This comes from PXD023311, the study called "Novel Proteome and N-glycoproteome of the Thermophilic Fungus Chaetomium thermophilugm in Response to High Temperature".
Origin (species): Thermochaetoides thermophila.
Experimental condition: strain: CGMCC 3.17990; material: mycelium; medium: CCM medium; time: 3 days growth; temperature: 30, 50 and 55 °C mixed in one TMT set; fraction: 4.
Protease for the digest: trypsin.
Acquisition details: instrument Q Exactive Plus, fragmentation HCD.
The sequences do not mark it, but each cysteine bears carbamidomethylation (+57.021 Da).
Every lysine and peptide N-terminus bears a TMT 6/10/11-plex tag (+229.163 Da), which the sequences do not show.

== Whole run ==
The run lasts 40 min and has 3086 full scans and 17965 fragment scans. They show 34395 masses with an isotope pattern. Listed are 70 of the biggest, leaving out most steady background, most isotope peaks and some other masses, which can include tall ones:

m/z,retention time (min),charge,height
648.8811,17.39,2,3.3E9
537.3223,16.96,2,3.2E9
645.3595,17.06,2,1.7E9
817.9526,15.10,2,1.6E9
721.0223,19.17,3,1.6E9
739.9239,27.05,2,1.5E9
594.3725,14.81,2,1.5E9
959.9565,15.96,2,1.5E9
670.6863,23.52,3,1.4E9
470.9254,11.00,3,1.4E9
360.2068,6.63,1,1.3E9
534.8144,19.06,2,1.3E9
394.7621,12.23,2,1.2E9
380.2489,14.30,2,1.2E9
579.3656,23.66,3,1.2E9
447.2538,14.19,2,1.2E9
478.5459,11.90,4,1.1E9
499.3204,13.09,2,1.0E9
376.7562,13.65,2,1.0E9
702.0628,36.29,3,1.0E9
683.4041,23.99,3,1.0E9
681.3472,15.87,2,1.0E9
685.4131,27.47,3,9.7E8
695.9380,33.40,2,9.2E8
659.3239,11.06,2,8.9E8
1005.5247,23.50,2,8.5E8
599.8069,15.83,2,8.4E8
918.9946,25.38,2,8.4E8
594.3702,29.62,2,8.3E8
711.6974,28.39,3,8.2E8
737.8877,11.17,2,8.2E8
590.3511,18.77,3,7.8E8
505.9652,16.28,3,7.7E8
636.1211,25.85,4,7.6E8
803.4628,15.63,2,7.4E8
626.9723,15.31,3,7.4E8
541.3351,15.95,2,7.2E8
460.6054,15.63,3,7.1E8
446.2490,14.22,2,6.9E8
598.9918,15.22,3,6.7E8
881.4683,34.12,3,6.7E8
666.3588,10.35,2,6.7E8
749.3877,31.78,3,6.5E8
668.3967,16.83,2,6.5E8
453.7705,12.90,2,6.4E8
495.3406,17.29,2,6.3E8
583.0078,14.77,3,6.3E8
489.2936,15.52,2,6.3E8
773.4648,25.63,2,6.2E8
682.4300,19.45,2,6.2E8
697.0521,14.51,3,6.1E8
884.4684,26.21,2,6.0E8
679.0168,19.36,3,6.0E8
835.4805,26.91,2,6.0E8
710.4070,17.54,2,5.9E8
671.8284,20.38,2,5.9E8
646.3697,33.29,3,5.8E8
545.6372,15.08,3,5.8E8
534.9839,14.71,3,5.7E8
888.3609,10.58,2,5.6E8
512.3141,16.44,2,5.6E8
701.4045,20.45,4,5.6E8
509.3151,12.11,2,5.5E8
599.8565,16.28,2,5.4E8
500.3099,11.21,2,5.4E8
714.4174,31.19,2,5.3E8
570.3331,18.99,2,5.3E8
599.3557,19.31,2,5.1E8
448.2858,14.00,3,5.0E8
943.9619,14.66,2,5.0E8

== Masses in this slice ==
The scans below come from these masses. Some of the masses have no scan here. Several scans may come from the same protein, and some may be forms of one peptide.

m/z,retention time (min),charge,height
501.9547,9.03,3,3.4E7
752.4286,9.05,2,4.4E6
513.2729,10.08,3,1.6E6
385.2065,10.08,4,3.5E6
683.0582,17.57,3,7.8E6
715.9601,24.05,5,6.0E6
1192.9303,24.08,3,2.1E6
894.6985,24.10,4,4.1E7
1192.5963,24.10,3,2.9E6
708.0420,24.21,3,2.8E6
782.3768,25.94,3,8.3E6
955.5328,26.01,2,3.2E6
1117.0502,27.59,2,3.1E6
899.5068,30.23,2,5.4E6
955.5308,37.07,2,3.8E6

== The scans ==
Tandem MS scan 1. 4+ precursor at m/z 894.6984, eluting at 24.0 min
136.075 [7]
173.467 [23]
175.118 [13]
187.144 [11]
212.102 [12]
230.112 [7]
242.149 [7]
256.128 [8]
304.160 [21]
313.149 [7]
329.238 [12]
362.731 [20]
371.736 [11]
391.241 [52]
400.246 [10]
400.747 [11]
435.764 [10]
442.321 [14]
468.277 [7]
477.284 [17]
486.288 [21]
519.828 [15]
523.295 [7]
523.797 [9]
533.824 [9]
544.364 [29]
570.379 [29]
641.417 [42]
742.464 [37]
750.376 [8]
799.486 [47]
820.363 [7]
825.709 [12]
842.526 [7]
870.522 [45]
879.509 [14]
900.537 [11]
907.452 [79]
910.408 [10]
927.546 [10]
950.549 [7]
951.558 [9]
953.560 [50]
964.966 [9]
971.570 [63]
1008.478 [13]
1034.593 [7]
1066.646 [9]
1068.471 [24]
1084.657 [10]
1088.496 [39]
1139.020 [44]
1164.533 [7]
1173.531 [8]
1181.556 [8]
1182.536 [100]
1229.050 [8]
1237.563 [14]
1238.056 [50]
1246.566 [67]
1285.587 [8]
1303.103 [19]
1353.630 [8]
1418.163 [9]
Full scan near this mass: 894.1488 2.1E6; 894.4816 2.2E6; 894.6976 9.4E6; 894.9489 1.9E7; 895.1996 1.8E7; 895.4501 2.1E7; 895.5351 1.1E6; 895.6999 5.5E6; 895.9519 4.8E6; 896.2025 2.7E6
Fragment annotation: y1 +R at 175.118, y2 +E at 304.160, y6 at 750.376, y7 +C at 910.408, y9 +GT at 1068.471, y10 +L at 1181.556, y15++ at 907.452, y16++ +D at 964.966, y17++ +S at 1008.478, y18++ +C at 1088.496, y19++ +T at 1139.020, y20++ +S at 1182.536, y21++ +Q at 1246.566, y22++ +I at 1303.103, y23++ +T at 1353.630, b1 +V at 329.238, b2 +I at 442.321, b3 +Q at 570.379, b4 +A at 641.417, b5 +T at 742.464, b6 +G at 799.486, b7 +A at 870.522, b8 +T at 971.570, b9 +I at 1084.657, y10-NH3 at 1164.533, y20-H2O++ at 1173.531, y21-H2O++ at 1237.563, y21-NH3++ at 1238.056, b8-H2O at 953.560, b9-H2O at 1066.646, a7 at 842.526, int. ATG-H2O at 212.102, int. ATG at 230.112, int. IQ at 242.149
Peptide: VIQATGATIQSTCSDIRPEHLGTCGIFEER
P(correct): 99%

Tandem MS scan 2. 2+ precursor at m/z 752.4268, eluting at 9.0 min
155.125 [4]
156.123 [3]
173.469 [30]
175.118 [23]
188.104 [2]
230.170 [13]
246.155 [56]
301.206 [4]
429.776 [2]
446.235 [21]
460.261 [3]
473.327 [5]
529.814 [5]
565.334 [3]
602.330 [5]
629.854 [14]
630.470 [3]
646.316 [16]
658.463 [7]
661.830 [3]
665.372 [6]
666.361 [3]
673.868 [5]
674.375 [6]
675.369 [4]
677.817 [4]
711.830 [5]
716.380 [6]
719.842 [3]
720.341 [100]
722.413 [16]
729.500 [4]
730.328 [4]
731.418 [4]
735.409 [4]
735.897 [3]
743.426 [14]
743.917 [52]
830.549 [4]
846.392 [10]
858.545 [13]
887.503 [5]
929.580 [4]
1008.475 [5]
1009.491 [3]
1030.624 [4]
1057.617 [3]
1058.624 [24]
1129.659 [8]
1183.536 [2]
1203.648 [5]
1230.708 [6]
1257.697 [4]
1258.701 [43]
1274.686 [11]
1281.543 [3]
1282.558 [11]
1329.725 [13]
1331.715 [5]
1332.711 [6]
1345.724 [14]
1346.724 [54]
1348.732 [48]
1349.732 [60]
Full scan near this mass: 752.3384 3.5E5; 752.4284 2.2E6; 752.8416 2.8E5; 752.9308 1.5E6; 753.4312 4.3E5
Fragment annotation: y1 +R at 175.118, y2 +A at 246.155, y4 +AE at 446.235, y6 +AE at 646.316, y8 +AE at 846.392, y9 +K at 1203.648, y9++ at 602.330, b1 +A at 301.206, b2 +K at 658.463, b3 +A at 729.500, b4 +E at 858.545, b5 +A at 929.580, b6 +E at 1058.624, b6++ at 529.814, b7 +A at 1129.659, b7++ at 565.334, b8 +E at 1258.701, b8++ at 629.854, b9++ +A at 665.372, a2 at 630.470, a4 at 830.549, a6 at 1030.624, a8 at 1230.708, parent-H2O++ at 743.426, parent-NH3++ at 743.917, cleaved tag at 230.170
Peptide: AKAEAEAEAR
P(correct): 99%

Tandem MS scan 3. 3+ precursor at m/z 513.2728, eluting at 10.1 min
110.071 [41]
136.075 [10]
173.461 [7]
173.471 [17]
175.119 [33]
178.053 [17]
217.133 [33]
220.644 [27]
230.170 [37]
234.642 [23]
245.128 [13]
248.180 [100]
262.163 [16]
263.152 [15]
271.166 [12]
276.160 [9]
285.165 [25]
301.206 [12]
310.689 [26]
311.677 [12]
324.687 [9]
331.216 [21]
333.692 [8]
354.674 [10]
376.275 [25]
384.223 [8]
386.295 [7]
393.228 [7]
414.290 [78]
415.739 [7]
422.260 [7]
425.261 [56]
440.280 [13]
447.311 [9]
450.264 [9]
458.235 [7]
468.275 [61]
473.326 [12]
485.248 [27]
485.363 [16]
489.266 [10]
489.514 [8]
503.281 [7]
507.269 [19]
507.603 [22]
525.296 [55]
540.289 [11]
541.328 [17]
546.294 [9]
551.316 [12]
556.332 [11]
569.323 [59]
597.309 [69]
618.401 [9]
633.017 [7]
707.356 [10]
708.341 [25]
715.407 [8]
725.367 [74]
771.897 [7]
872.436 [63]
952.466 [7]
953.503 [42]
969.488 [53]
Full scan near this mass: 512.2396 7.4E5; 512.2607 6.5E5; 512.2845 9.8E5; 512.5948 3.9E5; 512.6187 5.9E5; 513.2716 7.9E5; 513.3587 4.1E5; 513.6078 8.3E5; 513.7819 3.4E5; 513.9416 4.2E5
Fragment annotation: y1 +R at 175.119, y3 +HL at 425.261, y4 +D at 540.289, y5 +G at 597.309, y6 +Q at 725.367, y7 +F at 872.436, y8 +P at 969.488, y8++ at 485.248, b1 +T at 331.216, b2 +H at 468.275, b2++ at 234.642, b3 +T at 569.323, b3++ at 285.165, b4++ +P at 333.692, y6-H2O at 707.356, y6-NH3 at 708.341, y6-NH3++ at 354.674, y8-NH3 at 952.466, b2-H2O at 450.264, b3-H2O at 551.316, b3-H2O++ at 276.160, b4-H2O++ at 324.687, a2 at 440.280, a3 at 541.328, parent-H2O+++ at 507.269, parent-NH3+++ at 507.603, int. PF-CO at 217.133, int. PF at 245.128, imm H at 110.071, cleaved tag at 230.170
Peptide: THTPFQGDHLR
P(correct): 99%

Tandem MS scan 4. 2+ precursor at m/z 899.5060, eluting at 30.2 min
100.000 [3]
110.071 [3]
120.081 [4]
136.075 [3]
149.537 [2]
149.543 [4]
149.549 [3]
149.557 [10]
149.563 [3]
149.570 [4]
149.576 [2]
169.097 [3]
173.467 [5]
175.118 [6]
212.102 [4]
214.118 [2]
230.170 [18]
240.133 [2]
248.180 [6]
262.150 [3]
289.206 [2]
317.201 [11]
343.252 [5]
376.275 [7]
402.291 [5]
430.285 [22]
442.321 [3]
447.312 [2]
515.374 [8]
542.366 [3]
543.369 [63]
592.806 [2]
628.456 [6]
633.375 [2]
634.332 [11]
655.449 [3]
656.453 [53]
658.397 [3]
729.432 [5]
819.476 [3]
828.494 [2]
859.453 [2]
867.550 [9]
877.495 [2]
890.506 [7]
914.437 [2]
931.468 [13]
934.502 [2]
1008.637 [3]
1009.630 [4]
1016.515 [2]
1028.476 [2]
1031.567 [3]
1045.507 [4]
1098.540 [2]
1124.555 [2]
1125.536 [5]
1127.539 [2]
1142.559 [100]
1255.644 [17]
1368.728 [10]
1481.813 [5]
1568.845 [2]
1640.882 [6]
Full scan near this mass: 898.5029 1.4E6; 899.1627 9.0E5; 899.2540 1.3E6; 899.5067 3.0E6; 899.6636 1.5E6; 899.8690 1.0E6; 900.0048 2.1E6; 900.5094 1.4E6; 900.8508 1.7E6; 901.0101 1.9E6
Fragment annotation: y1 +R at 175.118, y6 at 634.332, y9 +PAE at 931.468, y10 +N at 1045.507, y11 +P at 1142.559, y12 +I at 1255.644, y13 +L at 1368.728, y14 +L at 1481.813, b1 +S at 317.201, b2 +L at 430.285, b3 +L at 543.369, b4 +I at 656.453, b6 +PN at 867.550, y9-NH3 at 914.437, y10-NH3 at 1028.476, y11-H2O at 1124.555, y11-NH3 at 1125.536, a1 at 289.206, a2 at 402.291, a3 at 515.374, a4 at 628.456, parent-H2O++ at 890.506, int. PA at 169.097, int. PN at 212.102, cleaved tag at 230.170
Peptide: SLLIPNPAEGMTLGR
P(correct): 99%

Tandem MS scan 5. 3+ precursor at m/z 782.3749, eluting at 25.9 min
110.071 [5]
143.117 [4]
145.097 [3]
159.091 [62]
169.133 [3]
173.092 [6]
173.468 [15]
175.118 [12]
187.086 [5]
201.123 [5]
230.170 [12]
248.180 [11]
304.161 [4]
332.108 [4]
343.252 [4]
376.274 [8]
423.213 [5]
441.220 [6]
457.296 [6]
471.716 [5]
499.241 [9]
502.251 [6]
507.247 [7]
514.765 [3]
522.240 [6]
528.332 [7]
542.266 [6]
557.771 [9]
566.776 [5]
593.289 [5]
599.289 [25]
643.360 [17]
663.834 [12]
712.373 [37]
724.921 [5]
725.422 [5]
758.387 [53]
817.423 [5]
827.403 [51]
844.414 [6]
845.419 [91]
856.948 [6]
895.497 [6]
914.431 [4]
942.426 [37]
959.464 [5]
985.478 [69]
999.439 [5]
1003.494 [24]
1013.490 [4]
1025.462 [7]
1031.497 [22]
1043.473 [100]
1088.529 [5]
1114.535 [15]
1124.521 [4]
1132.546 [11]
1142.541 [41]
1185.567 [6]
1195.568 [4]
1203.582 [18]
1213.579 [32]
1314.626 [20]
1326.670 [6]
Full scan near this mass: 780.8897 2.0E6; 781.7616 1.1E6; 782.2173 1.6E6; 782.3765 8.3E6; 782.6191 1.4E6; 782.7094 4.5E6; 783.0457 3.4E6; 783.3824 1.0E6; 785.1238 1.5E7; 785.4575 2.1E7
Fragment annotation: y1 +R at 175.118, y2 +E at 304.161, y3 +H at 441.220, y4 +T at 542.266, y5 +G at 599.289, y6 +L at 712.373, y7 +D at 827.403, y8 +D at 942.426, y8++ at 471.716, y9 +T at 1043.473, y9++ at 522.240, y10 +V at 1142.541, y11 +A at 1213.579, y12 +T at 1314.626, b1 +L at 343.252, b2 +N at 457.296, b3 +A at 528.332, b4 +D at 643.360, b5 +D at 758.387, b6 +S at 845.419, b7 +W at 1031.497, b8 +T at 1132.546, b9 +A at 1203.582, y3-H2O at 423.213, y9-H2O at 1025.462, y10-H2O at 1124.521, y11-H2O at 1195.568, b7-H2O at 1013.490, b8-H2O at 1114.535, b9-H2O at 1185.567, a6 at 817.423, int. TA-CO at 145.097, int. TA at 173.092, int. VT at 201.123, int. TDD at 332.108, imm H at 110.071, imm W at 159.091, cleaved tag at 230.170
Peptide: LNADDSWTAVTDDLGTHER
P(correct): 99%

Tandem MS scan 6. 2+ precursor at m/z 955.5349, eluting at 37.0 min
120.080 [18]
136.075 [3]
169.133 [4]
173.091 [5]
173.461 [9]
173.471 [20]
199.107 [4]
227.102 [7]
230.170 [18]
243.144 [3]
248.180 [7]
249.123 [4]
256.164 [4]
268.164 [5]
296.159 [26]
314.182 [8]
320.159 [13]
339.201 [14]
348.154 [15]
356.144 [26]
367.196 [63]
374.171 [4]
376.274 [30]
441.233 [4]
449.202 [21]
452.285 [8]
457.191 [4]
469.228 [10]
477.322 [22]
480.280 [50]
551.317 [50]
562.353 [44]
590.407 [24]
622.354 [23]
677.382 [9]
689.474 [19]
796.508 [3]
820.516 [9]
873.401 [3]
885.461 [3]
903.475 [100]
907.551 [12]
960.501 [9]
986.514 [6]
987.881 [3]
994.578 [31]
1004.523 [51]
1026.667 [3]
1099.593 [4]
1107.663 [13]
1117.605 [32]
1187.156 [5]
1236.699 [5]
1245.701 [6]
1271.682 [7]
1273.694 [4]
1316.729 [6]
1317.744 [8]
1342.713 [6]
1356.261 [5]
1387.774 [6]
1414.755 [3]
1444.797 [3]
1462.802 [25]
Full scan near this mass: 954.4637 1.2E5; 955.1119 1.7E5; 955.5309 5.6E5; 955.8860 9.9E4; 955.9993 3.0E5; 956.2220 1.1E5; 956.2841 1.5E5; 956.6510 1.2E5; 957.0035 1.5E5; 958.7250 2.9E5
Fragment annotation: nothing assigned
Peptide: unknown

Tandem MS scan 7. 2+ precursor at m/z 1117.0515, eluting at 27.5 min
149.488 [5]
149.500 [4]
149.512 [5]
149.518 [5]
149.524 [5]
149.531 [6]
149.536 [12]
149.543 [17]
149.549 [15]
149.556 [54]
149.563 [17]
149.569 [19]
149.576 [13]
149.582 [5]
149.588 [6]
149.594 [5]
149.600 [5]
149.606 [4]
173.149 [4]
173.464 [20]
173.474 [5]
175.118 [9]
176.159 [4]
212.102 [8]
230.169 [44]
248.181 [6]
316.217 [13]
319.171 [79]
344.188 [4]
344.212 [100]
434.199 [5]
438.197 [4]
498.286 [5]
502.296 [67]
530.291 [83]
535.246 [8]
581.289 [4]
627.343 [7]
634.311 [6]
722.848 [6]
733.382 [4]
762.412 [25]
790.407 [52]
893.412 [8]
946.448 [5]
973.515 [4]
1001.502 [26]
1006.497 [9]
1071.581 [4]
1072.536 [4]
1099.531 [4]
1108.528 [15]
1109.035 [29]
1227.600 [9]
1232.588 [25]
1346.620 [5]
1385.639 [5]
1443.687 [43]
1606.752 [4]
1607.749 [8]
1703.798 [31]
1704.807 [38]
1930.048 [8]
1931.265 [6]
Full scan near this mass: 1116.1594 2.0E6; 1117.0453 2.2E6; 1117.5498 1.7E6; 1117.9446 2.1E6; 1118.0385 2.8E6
Fragment annotation: y1 +R at 175.118, y3 +GS at 319.171, y4 +D at 434.199, y5 +T at 535.246, y6 +V at 634.311, y7 +V at 733.382, y8 +C at 893.412, y9 +I at 1006.497, y11 +PE at 1232.588, y13 +PN at 1443.687, y14 +Y at 1606.752, y15 +P at 1703.798, b1 +N at 344.212, b2 +W at 530.291, b3 +P at 627.343, b4 +Y at 790.407, b6 +PN at 1001.502, b8 +PE at 1227.600, a1 at 316.217, a2 at 502.296, a4 at 762.412, parent-NH3++ at 1108.528, int. PN at 212.102, int. PNPE at 438.197, cleaved tag at 230.169, parent-NH3++ isotope at 1109.035, y14 isotope at 1607.749, y15 isotope at 1704.807
Peptide: NWPYPNPEICVVTDGSR
P(correct): 99%

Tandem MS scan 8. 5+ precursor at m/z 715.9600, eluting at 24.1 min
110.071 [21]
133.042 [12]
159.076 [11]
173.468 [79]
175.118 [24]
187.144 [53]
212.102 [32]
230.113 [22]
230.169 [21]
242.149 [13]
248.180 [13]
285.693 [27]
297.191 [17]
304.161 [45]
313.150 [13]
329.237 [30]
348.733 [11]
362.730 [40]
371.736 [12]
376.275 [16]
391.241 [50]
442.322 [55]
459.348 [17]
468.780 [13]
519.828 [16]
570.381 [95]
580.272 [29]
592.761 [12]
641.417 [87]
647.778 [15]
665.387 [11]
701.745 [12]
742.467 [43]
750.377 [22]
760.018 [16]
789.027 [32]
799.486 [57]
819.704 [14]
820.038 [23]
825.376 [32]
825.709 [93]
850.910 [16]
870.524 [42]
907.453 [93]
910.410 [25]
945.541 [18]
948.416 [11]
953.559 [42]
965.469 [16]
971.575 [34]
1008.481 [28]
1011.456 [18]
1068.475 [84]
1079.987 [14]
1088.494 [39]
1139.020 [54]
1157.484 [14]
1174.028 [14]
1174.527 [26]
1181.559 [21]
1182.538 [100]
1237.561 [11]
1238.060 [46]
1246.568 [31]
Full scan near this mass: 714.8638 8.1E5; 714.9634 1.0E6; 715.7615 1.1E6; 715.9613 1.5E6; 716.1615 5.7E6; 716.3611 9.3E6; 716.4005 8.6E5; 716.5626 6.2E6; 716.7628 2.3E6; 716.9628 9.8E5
The same neutral mass as scan 1, at another charge and at about the same time. Shared peaks include that scan's y9, y10, y15++, y17++, y18++, y19++, y20++ and y21++.
Fragment annotation: y1 +R at 175.118, y2 +E at 304.161, y4 +FE at 580.272, y6 +GI at 750.377, y7 +C at 910.410, y8 +T at 1011.456, y9 +G at 1068.475, y10 +L at 1181.559, y14++ at 850.910, y15++ +I at 907.453, y17++ +SD at 1008.481, y18++ +C at 1088.494, y19++ +T at 1139.020, y20++ +S at 1182.538, y21++ +Q at 1246.568, b1 +V at 329.237, b2 +I at 442.322, b3 +Q at 570.381, b4 +A at 641.417, b5 +T at 742.467, b6 +G at 799.486, b7 +A at 870.524, b8 +T at 971.575, y18-NH3++ at 1079.987, y20-NH3++ at 1174.028, y21-H2O++ at 1237.561, y21-NH3++ at 1238.060, b8-H2O at 953.559, int. TG at 159.076, int. ATG-H2O at 212.102, int. ATG at 230.113, int. IQ at 242.149, imm H at 110.071, imm C(cam) at 133.042, cleaved tag at 230.169, y20-NH3++ isotope at 1174.527
Peptide: VIQATGATIQSTCSDIRPEHLGTCGIFEER
P(correct): 99%

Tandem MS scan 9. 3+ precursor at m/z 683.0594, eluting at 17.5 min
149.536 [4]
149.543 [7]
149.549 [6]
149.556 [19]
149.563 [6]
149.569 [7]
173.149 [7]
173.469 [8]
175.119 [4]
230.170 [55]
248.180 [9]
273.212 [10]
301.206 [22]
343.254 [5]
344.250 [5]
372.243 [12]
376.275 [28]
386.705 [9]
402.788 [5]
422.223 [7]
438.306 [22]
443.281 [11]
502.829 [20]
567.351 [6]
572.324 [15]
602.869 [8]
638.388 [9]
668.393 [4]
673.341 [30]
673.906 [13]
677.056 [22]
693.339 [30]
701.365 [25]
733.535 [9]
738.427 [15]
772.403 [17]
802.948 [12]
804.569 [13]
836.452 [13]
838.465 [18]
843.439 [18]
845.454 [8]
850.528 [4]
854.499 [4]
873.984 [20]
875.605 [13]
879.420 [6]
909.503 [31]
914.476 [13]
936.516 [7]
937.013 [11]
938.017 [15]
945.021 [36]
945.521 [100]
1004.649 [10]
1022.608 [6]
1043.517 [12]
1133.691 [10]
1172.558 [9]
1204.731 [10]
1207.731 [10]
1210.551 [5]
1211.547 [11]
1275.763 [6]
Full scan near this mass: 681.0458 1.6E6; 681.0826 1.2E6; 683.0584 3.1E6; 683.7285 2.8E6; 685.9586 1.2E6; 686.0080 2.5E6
Fragment annotation: y1 +K at 376.275, y2 +K at 733.535, y3 +A at 804.569, y3++ at 402.788, y4 +A at 875.605, y4++ at 438.306, y5 +E at 1004.649, y5++ at 502.829, y6 +E at 1133.691, y6++ at 567.351, y7 +A at 1204.731, y7++ at 602.869, y8 +A at 1275.763, y8++ at 638.388, y9++ +A at 673.906, y10++ +E at 738.427, y11++ +E at 802.948, y12++ +A at 838.465, y13++ +A at 873.984, b1 +A at 301.206, b2 +A at 372.243, b3 +A at 443.281, b4 +E at 572.324, b5 +E at 701.365, b6 +A at 772.403, b7 +A at 843.439, b8 +A at 914.476, b9 +E at 1043.517, b10 +E at 1172.558, b13++ +AAK at 836.452, a1 at 273.212, a2 at 344.250, parent-H2O+++ at 677.056, cleaved tag at 230.170
Peptide: AAAEEAAAEEAAKK
P(correct): 99%

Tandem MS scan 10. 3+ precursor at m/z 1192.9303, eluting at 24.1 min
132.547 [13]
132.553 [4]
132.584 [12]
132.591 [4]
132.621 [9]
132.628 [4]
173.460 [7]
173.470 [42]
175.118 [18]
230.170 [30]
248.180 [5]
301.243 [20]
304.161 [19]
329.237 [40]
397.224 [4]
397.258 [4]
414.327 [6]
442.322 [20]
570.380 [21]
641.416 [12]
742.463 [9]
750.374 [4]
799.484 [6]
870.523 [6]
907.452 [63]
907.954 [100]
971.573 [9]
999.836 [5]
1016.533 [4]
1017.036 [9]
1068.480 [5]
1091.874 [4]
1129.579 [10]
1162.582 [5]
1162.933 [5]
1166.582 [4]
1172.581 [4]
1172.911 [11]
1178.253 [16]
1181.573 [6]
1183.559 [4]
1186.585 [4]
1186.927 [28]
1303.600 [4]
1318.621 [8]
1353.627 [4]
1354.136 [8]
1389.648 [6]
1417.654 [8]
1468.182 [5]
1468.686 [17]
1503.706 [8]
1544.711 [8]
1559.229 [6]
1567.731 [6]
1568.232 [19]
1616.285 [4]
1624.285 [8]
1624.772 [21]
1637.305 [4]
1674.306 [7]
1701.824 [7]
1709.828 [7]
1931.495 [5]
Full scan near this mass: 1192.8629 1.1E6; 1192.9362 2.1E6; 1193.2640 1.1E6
Fragment annotation: y1 +R at 175.118, y2 +E at 304.161, y6 at 750.374, y9 +GTC at 1068.480, y11 +HL at 1318.621, y13 +PE at 1544.711, y15++ +IR at 907.452, y23++ at 1353.627, y25++ +GA at 1417.654, y26++ +T at 1468.182, y27++ +A at 1503.706, y28++ +Q at 1567.731, y29++ +I at 1624.285, b1 +V at 329.237, b2 +I at 442.322, b3 +Q at 570.380, b4 +A at 641.416, b5 +T at 742.463, b6 +G at 799.484, b7 +A at 870.523, b8 +T at 971.573, b17++ at 1016.533, b19++ +PE at 1129.579, y28-NH3++ at 1559.229, a1 at 301.243, a2 at 414.327, parent-H2O+++ at 1186.585, parent-NH3+++ at 1186.927, cleaved tag at 230.170, y15++ isotope at 907.954, b17++ isotope at 1017.036, y23++ isotope at 1354.136, y26++ isotope at 1468.686, y28++ isotope at 1568.232
Peptide: VIQATGATIQSTCSDIRPEHLGTCGIFEER as its M+1 isotope
P(correct): 99%

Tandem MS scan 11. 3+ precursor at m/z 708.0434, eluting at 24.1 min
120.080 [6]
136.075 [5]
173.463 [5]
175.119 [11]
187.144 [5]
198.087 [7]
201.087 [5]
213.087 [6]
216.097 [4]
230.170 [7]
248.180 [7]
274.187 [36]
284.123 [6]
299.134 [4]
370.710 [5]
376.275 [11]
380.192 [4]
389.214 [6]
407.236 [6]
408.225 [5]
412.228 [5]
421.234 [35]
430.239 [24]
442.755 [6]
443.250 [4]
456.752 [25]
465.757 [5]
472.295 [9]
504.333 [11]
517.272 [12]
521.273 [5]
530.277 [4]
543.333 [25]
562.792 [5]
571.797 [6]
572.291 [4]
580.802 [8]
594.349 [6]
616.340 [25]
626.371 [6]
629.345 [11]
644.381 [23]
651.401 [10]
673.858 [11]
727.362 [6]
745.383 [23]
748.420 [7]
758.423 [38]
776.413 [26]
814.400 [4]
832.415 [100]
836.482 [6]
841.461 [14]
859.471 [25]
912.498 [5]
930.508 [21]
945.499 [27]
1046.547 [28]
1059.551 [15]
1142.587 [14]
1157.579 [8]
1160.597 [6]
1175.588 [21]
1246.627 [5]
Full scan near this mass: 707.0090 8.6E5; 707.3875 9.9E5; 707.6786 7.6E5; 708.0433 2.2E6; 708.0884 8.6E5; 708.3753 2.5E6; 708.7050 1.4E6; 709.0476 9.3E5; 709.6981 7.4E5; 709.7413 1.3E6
Fragment annotation: y1 +K at 376.275, y3 +GA at 504.333, y4 +F at 651.401, y6 +GQ at 836.482, y12++ at 673.858, b5 at 629.345, b6 +F at 776.413, a6 at 748.420, imm F at 120.080, cleaved tag at 230.170
Peptide: GPSSAFPPGGAMGQFGAK
P(correct): 75%

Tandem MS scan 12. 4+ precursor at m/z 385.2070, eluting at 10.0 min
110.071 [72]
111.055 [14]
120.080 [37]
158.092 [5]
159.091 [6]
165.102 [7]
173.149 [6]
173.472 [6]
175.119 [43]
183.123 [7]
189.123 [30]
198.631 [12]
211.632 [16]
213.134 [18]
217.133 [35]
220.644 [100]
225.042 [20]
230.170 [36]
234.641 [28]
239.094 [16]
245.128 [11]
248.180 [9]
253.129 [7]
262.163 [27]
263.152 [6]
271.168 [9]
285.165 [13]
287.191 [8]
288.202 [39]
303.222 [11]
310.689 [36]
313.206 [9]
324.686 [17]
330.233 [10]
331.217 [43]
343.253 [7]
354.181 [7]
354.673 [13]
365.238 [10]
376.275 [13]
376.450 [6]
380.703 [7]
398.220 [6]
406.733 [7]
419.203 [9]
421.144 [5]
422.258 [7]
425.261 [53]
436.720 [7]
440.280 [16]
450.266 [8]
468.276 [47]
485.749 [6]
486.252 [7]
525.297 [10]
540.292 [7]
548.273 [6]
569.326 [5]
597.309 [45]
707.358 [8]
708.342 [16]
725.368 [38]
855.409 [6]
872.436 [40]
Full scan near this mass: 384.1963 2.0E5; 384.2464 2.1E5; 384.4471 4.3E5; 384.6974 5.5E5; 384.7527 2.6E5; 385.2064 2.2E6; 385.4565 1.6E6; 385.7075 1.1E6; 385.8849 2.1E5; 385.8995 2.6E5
The same neutral mass as scan 3, in a different charge state and at about the same time. Recurring here: scan 3's b3, b3++, y1, y3, y4, y5, y6 and y7.
Fragment annotation: y1 +R at 175.119, y2 +L at 288.202, y3 +H at 425.261, y3++ at 213.134, y4 +D at 540.292, y5 +G at 597.309, y6 +Q at 725.368, y7 +F at 872.436, y7++ at 436.720, b1 +T at 331.217, b2 +H at 468.276, b2++ at 234.641, b3 +T at 569.326, b3++ at 285.165, y1-NH3 at 158.092, y6-H2O at 707.358, y6-NH3 at 708.342, y6-H2O++ at 354.181, y6-NH3++ at 354.673, y7-NH3 at 855.409, b2-H2O at 450.266, b4-H2O++ at 324.686, b5-H2O++ at 398.220, b8-H2O++ at 548.273, a1 at 303.222, a2 at 440.280, parent-H2O++++ at 380.703, int. PF-CO at 217.133, int. PF at 245.128, imm H at 110.071, imm F at 120.080, cleaved tag at 230.170
Peptide: THTPFQGDHLR
P(correct): 99%

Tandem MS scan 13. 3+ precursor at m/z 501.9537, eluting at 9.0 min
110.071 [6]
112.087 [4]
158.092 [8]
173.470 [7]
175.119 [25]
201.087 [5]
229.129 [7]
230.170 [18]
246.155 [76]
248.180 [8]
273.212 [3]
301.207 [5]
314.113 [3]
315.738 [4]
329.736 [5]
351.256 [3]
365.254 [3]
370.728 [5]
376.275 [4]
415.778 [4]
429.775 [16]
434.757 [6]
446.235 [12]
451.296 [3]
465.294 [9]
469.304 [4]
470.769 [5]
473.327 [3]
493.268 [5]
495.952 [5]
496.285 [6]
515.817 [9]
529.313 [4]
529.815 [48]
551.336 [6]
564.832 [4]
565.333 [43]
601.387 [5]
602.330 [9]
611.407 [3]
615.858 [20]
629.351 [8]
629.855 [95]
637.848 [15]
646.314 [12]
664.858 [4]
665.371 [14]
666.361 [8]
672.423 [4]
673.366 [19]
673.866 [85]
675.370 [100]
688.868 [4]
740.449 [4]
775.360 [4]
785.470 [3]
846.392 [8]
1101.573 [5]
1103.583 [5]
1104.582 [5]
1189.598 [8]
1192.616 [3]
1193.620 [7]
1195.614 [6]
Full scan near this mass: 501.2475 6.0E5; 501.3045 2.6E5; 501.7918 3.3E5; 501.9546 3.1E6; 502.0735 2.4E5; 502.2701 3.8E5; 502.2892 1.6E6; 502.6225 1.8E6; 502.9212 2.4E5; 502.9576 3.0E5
Same neutral mass as scan 2, in a different charge state and at about the same time. The peaks in common include scan 2's b8++, b9++, y1, y2, y4, y6, y8 and y9++.
Fragment annotation: y1 +R at 175.119, y2 +A at 246.155, y4 +AE at 446.235, y6 +AE at 646.314, y7 +E at 775.360, y8 +A at 846.392, y9++ +K at 602.330, b1 +A at 301.207, b2++ +K at 329.736, b3++ +A at 365.254, b4++ +E at 429.775, b5++ +A at 465.294, b6++ +E at 529.815, b7++ +A at 565.333, b8++ +E at 629.855, b9++ +A at 665.371, y1-NH3 at 158.092, y2-NH3 at 229.129, a1 at 273.212, parent-H2O+++ at 495.952, int. AE at 201.087, imm R-NH3 at 112.087, cleaved tag at 230.170, parent-H2O+++ isotope at 496.285
Peptide: AKAEAEAEAR
P(correct): 99%

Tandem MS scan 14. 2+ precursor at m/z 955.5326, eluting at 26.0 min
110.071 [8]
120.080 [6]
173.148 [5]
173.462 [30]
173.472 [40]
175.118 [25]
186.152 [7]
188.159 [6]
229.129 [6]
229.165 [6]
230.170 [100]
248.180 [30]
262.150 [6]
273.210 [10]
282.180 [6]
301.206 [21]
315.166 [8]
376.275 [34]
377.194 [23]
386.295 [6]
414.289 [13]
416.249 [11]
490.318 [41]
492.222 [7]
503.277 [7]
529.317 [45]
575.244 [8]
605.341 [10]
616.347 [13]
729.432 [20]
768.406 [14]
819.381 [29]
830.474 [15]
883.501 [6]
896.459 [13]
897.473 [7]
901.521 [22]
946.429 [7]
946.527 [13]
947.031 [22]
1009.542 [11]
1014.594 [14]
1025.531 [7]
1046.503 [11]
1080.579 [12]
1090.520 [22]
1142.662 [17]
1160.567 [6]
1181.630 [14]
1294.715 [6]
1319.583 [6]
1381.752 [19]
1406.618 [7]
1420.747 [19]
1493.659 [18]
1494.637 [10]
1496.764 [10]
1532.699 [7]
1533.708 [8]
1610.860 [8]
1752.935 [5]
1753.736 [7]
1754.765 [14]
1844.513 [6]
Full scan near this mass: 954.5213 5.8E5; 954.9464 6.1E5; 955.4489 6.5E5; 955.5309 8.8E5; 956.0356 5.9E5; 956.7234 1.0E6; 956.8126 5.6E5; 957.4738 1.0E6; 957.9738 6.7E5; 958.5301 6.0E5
Fragment annotation: y1 +K at 376.275, y2 +N at 490.318, y3 +D at 605.341, y4 +Y at 768.406, y5 +Q at 896.459, y6 +L at 1009.542, y7 +A at 1080.579, y8 +T at 1181.630, y9 +L at 1294.715, y10 +S at 1381.752, y11 +D at 1496.764, b1 +A at 301.206, b2 +I at 414.289, b3 +D at 529.317, b4 +S at 616.347, b5 +L at 729.432, b6 +T at 830.474, b7 +A at 901.521, b8 +L at 1014.594, b9 +Q at 1142.662, b11 +YD at 1420.747, b7-H2O at 883.501, a1 at 273.210, a2 at 386.295, parent-H2O++ at 946.527, parent-NH3++ at 947.031, cleaved tag at 230.170
Peptide: AIDSLTALQYDNK
P(correct): 99%

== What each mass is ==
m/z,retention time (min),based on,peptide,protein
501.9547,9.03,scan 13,AKAEAEAEAR,MIF4G domain-containing protein (G0SFP0)
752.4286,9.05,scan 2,AKAEAEAEAR,MIF4G domain-containing protein (G0SFP0)
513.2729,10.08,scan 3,THTPFQGDHLR,chitin synthase (G0S3N8)
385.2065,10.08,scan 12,THTPFQGDHLR,chitin synthase (G0S3N8)
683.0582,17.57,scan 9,AAAEEAAAEEAAKK,MIF4G domain-containing protein (G0SFP0)
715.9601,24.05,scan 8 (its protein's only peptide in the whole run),VIQATGATIQSTCSDIRPEHLGTCGIFEER,T-complex protein 1 subunit eta (G0S2X8) (rests on one peptide)
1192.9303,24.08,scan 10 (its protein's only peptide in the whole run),VIQATGATIQSTCSDIRPEHLGTCGIFEER as its M+1 isotope,T-complex protein 1 subunit eta (G0S2X8) (rests on one peptide)
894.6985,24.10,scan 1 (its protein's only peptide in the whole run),VIQATGATIQSTCSDIRPEHLGTCGIFEER,T-complex protein 1 subunit eta (G0S2X8) (rests on one peptide)
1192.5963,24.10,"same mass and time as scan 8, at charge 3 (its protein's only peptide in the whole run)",VIQATGATIQSTCSDIRPEHLGTCGIFEER,T-complex protein 1 subunit eta (G0S2X8) (rests on one peptide)
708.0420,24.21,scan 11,GPSSAFPPGGAMGQFGAK (uncertain),"MIF4G domain-containing protein (G0SFP0), if the peptide is right"
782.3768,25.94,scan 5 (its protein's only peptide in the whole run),LNADDSWTAVTDDLGTHER,CBM1 domain-containing protein (G0SA22) (rests on one peptide)
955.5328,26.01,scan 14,AIDSLTALQYDNK,chitin synthase (G0S3N8)
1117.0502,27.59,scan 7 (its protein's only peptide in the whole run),NWPYPNPEICVVTDGSR,Malic enzyme-like protein (G0SE23) (rests on one peptide)
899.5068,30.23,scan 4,SLLIPNPAEGMTLGR,chitin synthase (G0S3N8)
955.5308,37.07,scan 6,unassigned,-

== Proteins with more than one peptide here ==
- Scans 2, 9 and 13: 2 peptides of MIF4G domain-containing protein (CTHT_0071550, G0SFP0, Chaetomium thermophilum). These scans cover residues 663-676 and 746-755 of its 1608 residues. Scan 11 may belong here too.
- Scans 3, 4, 12 and 14: 3 peptides of chitin synthase (CTHT_0030060, G0S3N8, Chaetomium thermophilum). These scans cover residues 453-467, 1088-1100 and 1671-1681 of its 1789 residues.